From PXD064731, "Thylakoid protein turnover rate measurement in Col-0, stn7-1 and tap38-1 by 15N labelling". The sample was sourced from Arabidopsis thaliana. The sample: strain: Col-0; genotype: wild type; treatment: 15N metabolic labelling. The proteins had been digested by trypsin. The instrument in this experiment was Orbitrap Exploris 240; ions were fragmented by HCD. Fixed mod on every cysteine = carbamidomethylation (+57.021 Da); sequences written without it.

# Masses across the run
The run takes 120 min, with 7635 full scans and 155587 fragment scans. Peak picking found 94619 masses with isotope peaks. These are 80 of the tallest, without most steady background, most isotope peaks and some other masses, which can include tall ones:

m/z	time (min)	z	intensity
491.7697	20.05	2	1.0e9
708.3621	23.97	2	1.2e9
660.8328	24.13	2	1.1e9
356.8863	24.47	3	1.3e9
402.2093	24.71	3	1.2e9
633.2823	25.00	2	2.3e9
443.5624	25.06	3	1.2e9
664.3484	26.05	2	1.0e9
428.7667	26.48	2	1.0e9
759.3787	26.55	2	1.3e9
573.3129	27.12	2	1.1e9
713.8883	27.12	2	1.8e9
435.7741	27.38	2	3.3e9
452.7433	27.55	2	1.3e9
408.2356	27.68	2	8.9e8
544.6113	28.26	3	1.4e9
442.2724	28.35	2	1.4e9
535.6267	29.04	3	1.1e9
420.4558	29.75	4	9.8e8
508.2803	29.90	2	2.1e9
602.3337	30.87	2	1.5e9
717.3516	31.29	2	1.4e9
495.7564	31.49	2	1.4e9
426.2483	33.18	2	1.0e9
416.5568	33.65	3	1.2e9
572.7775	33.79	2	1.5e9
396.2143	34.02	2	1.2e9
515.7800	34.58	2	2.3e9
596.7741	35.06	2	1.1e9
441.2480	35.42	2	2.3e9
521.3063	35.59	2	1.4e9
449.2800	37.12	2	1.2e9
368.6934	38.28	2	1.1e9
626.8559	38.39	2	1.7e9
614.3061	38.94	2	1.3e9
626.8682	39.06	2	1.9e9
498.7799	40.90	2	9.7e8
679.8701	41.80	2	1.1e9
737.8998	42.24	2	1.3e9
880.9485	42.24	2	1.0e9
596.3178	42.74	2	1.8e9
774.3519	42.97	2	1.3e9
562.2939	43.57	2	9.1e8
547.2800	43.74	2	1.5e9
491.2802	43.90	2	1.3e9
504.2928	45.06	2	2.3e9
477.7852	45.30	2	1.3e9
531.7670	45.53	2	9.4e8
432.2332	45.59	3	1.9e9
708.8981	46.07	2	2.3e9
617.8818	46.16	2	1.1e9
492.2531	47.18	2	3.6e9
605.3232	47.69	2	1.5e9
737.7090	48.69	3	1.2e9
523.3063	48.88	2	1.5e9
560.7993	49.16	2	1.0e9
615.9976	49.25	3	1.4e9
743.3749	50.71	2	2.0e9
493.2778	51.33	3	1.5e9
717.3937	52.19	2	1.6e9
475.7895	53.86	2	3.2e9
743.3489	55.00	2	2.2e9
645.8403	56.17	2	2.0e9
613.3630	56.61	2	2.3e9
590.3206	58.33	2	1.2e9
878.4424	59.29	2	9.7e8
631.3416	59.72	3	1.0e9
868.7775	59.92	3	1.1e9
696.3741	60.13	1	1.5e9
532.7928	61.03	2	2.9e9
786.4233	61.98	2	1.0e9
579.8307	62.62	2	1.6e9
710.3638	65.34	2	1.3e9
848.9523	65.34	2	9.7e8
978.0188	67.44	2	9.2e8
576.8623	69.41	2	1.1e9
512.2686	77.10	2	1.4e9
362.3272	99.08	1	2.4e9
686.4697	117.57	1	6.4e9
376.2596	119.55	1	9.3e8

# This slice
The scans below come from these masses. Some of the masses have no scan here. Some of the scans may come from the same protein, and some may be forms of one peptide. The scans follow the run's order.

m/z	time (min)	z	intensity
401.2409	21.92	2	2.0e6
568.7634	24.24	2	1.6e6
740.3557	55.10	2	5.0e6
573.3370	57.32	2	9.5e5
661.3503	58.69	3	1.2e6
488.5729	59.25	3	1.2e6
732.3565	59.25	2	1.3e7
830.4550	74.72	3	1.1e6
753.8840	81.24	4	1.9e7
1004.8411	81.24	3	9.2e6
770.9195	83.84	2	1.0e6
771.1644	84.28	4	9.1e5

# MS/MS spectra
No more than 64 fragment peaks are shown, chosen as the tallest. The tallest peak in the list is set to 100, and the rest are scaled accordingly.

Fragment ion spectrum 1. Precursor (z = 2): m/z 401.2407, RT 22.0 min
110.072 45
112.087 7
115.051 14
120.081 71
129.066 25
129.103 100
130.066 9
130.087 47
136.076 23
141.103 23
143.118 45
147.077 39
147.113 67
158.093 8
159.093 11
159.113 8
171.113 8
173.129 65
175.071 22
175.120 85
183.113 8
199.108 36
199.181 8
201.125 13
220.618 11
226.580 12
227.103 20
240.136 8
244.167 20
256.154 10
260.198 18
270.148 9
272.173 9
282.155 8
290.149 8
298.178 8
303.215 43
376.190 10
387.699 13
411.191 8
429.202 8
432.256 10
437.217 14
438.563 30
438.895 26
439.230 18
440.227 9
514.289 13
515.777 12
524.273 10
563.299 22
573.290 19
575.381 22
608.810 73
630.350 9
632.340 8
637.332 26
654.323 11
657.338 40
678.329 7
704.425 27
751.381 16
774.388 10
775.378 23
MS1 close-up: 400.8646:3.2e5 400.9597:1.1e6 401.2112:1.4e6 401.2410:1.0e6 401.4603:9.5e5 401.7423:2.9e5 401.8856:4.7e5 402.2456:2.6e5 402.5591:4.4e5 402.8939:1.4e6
Peak assignments: y1-H2O at 129.103; y1 at 147.113; y1-NH3 at 130.087; a2 at 199.108; y6 at 704.425; y5 at 575.381; b2 at 227.103; y2 at 260.198; b5-H2O at 524.273; b4 at 429.202; b4-H2O at 411.191
Putative peptide: PETTLLK (0.95)

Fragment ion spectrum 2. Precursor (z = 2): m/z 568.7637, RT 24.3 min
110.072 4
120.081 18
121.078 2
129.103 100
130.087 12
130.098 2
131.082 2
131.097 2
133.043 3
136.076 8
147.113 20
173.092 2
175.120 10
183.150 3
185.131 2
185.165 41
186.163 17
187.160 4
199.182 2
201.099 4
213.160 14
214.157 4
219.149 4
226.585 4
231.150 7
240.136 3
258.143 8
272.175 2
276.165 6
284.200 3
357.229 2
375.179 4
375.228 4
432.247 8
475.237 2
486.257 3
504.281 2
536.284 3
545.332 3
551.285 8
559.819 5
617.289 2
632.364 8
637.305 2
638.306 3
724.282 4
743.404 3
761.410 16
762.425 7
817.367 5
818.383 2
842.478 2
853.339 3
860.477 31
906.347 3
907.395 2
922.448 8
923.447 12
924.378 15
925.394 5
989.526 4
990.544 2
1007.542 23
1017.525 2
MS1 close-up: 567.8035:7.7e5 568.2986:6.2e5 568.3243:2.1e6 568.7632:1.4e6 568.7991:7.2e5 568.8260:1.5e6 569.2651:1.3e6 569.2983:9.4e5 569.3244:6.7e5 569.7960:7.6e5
Peak assignments: a2 at 185.165; y7 at 924.378; b2 at 213.160; y1 at 175.120; y2-H2O at 375.179; y5 at 724.282; y7-H2O at 906.347; y6 at 853.339; immonium C(cam) at 133.043; b3 at 284.200
Putative peptide: VIAECGNW[+31.9898]R (0.45) / other (0.55)

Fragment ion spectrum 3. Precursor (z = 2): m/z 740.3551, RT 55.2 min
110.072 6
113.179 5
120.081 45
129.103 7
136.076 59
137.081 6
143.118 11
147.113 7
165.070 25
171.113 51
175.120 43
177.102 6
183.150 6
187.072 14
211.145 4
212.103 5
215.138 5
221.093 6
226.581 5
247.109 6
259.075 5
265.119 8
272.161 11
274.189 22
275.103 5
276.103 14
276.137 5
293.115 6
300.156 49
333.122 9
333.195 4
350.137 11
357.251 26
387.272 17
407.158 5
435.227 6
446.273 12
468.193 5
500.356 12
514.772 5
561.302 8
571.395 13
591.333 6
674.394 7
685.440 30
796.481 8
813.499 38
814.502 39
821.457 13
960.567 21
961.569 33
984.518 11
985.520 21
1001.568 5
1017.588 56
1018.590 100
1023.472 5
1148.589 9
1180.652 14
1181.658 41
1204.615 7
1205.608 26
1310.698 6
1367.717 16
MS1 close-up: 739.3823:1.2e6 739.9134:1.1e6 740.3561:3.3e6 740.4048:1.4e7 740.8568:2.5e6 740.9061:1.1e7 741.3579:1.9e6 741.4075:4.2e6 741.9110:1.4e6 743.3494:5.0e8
Peak assignments: immonium Y at 136.076; immonium F at 120.081; y1 at 175.120; b2 at 276.103; y7 at 821.457; y4 at 446.273; y8 at 984.518; internal ISA at 272.161; b3 at 333.122; y5 at 561.302; y10 at 1204.615; y6 at 674.394; immonium Y 13C at 137.081; b2-CH4SO at 212.103; b2-NH3 at 259.075
Putative peptide: M[+15.9949]QGYYFLDISAR (0.99)
Probably co-isolated: LGEYGFQNALIVR [z=2] - b2 at 171.113; y2 at 274.189; b3 at 300.156; y3 at 387.272; y4 at 500.356; y5 at 571.395; y6 at 685.440; y7 at 813.499; y8 at 960.567; y9 at 1017.588; y10 at 1180.652

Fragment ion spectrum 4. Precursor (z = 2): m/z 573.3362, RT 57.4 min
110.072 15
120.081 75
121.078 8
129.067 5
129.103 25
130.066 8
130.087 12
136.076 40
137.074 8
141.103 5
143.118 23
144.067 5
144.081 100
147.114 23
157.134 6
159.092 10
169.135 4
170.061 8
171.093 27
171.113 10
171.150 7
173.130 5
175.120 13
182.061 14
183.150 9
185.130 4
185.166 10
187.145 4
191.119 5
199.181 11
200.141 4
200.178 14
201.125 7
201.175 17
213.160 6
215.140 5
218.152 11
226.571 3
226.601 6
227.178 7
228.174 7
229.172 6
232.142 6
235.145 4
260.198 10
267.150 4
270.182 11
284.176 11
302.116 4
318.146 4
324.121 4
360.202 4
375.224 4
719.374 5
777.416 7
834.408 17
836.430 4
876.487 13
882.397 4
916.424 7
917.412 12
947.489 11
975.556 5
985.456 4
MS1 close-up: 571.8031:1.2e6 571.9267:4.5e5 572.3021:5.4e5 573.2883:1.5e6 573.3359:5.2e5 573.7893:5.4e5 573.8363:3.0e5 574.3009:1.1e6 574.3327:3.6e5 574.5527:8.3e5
Peak assignments: y1-H2O at 129.103; y1 at 147.114; a2 at 143.118; y7 at 876.487; y1-NH3 at 130.087; b3 at 270.182; y2 at 218.152; immonium W at 159.092; b2 at 171.113; y2-NH3 at 201.125; y6 at 777.416; y8 at 975.556; y2-H2O at 200.141
Putative peptide: GLVVW[+31.9898]VLEAK (0.85) / other (0.15)

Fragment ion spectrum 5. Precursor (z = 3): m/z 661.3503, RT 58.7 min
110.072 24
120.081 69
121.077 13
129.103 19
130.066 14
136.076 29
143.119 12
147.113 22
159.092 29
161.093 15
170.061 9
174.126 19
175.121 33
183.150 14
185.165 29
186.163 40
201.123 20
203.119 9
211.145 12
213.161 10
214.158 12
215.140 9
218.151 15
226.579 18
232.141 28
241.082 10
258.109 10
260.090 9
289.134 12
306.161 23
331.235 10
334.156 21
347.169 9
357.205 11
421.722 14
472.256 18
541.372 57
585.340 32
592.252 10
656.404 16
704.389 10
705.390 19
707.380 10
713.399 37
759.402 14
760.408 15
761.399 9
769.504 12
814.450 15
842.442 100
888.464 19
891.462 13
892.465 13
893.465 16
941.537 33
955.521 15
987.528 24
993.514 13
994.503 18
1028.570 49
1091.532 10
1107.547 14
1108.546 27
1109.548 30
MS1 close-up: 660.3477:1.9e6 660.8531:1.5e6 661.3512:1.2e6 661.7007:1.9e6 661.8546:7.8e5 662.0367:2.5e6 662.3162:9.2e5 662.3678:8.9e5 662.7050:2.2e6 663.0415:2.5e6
Peak assignments: none
Putative peptide: not identified

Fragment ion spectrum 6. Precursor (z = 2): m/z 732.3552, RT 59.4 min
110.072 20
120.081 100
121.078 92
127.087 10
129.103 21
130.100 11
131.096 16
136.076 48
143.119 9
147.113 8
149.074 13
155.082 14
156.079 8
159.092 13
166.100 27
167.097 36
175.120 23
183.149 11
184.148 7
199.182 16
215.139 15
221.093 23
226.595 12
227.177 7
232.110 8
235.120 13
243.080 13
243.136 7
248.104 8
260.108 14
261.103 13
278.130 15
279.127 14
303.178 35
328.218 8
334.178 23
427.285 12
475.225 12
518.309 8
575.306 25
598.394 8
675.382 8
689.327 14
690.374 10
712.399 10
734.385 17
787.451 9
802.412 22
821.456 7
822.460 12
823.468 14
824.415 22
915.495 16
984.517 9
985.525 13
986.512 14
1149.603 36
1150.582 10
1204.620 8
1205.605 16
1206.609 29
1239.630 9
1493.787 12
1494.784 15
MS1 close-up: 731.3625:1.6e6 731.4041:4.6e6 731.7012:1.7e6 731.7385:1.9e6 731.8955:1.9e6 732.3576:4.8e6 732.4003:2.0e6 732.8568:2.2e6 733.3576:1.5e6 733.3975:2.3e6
Relative to scan 3, the neutral mass is about 16.00 Da lighter. Recurring here: scan 3's y1, y7 and y8. Shifted by that mass: that scan's b2 to 260.108.
Peak assignments: immonium F at 120.081; immonium Y at 136.076; y1 at 175.120; b2 at 260.108; b2-NH3 at 243.080; y8 at 984.517; a2 at 232.110; y7 at 821.456
Putative peptide: MQGYYFLDISAR (0.90)

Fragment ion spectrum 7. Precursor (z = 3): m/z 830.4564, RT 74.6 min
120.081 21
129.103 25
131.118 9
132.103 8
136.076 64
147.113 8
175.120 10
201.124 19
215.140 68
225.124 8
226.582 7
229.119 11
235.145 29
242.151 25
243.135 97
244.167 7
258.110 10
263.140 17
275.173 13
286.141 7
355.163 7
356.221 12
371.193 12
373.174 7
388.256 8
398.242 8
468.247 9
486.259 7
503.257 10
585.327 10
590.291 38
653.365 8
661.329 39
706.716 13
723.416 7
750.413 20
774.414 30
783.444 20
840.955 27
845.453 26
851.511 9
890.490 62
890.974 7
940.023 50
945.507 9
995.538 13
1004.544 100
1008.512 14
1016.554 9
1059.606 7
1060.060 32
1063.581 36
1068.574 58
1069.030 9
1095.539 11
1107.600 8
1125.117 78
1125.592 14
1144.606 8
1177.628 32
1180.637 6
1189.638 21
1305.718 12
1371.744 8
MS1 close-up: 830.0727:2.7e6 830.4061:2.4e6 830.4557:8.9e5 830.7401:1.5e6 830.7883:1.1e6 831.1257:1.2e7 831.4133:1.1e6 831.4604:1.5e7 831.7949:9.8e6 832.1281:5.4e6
Peak assignments: immonium Y at 136.076; a2 at 235.145; y1-H2O at 129.103; b2 at 263.140; y9 at 1016.554; y8 at 945.507; y1 at 147.113; y10 at 1144.606; y12 at 1371.744; y2 at 244.167
Putative peptide: VYLSSNDLLLNLQAMDLDVKPK (0.90)
Probably co-isolated: DLGSLVAFEDGTSTSYALASAQER [z=3] - y1 at 175.120; b2 at 229.119; b3 at 286.141; b4 at 373.174; b5 at 486.259; y4 at 503.257; b6 at 585.327; y5 at 590.291; y6 at 661.329; y7 at 774.414; y8 at 845.453; y9 at 1008.512; y10 at 1095.539

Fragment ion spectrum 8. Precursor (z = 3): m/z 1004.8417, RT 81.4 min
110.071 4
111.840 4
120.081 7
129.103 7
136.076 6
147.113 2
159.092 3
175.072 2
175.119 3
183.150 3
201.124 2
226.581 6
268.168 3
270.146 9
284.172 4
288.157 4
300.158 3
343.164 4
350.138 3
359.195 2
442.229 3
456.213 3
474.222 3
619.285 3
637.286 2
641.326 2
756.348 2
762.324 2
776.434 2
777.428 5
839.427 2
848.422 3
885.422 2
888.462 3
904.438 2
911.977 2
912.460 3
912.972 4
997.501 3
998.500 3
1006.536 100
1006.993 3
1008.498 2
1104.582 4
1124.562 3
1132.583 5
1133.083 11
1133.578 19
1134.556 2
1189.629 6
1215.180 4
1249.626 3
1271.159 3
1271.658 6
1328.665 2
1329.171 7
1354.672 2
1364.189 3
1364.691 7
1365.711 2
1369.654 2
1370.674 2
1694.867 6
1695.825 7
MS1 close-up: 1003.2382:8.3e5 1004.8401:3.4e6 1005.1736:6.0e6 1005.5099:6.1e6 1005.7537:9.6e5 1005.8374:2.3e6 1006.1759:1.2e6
Peak assignments: b3-H2O at 270.146; y1-H2O at 129.103; immonium Y at 136.076; y2 at 284.172; immonium H at 110.071; b3 at 288.157; y8 13C at 998.500; immonium W at 159.092; b5-H2O at 456.213; b5 at 474.222; y8 at 997.501; b2 at 175.072; b6 at 637.286; b4 at 359.195; y1 at 147.113; y6 at 756.348; y5 at 641.326; y24-NH3^2+ at 1354.672
Putative peptide: SSIADYIGGDLVKPDIGQWLQDVEEHK (0.90)

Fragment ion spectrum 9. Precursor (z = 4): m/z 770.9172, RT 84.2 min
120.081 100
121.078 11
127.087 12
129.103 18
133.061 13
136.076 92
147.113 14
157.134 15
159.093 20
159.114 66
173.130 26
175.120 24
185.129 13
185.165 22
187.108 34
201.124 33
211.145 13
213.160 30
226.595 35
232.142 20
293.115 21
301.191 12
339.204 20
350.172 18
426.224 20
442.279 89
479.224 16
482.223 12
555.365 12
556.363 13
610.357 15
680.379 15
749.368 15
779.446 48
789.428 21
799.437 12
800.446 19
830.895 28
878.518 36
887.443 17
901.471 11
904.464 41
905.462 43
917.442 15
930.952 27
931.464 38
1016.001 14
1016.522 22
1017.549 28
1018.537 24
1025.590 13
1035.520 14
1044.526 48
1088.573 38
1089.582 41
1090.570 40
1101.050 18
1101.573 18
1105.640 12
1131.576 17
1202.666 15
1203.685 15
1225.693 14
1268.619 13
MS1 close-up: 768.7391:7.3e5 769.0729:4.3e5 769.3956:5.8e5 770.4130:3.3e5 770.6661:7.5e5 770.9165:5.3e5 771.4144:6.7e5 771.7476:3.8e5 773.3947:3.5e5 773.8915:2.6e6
Peak assignments: immonium Y at 136.076; b10 at 779.446; y20^2+ at 1044.526; b11 at 878.518; y15^2+ at 830.895; y17^2+ at 930.952; y1 at 175.120; y4 at 426.224; y21^2+ at 1101.050; y16^2+ at 887.443; y10 at 1131.576; b9 at 680.379; y14^2+ at 749.368; y8 at 917.442; y20-H2O^2+ at 1035.520; y19^2+ at 1016.001; y11 at 1268.619; a2 at 127.087; b14 at 1105.640
Putative peptide: GPGGGVIAAVVIGGLSLYGATHTLYNVDGGHR at M+2 (0.90)

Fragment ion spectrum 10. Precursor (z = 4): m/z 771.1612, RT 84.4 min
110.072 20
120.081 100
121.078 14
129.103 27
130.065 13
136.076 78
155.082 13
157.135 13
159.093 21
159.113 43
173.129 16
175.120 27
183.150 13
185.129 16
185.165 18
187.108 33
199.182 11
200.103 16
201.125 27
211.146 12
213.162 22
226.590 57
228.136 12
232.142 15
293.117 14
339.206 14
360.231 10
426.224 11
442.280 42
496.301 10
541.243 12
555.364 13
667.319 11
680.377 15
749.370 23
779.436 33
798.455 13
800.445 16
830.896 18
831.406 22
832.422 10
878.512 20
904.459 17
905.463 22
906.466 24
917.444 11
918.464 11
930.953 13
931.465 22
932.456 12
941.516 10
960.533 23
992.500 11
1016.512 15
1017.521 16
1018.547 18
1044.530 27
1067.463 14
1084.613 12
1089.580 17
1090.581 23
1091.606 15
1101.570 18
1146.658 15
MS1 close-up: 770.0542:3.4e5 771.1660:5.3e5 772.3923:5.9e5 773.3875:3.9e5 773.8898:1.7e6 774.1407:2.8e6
Peak assignments: immonium Y at 136.076; b10 at 779.436; y1 at 175.120; y20^2+ at 1044.530; y14^2+ at 749.370; b11 at 878.512; immonium H at 110.072; y15^2+ at 830.896; b9 at 680.377; y17^2+ at 930.953; b2 at 155.082; internal IGG at 228.136; y5 at 541.243; y4 at 426.224
Putative peptide: GPGGGVIAAVVIGGLSLYGATHTLYNVDGGHR at M+3 (0.90)

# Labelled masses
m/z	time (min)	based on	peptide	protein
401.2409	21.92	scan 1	PETTLLK	ndhN
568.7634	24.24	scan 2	VIAECGNW[+31.9898]R (only a guess)	ndhN, if the peptide is right
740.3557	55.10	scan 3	M[+15.9949]QGYYFLDISAR	ndhN
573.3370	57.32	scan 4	GLVVW[+31.9898]VLEAK	ndhN
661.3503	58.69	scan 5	unlabelled	-
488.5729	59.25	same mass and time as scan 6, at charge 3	MQGYYFLDISAR	ndhN
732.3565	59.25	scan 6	MQGYYFLDISAR	ndhN
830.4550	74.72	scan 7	VYLSSNDLLLNLQAMDLDVKPK	PHB6
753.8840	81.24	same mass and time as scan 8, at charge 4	SSIADYIGGDLVKPDIGQWLQDVEEHK	ndhN
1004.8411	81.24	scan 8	SSIADYIGGDLVKPDIGQWLQDVEEHK	ndhN
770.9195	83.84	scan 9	GPGGGVIAAVVIGGLSLYGATHTLYNVDGGHR at M+2	PHB6
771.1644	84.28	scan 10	GPGGGVIAAVVIGGLSLYGATHTLYNVDGGHR at M+3	PHB6

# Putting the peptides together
- Scans 1, 3, 4, 6 and 8: 4 peptides of NAD(P)H-quinone oxidoreductase subunit N, chloroplastic (ndhN, Q9LVM2). These scans cover residues 47-73, 95-106, 111-117 and 153-162 of its 209 residues. Scan 2 may belong here too.
- Scans 7, 9 and 10: 2 peptides of Prohibitin-6, mitochondrial (PHB6, Q9SIL6). These scans cover residues 11-42 and 264-285 of its 286 residues.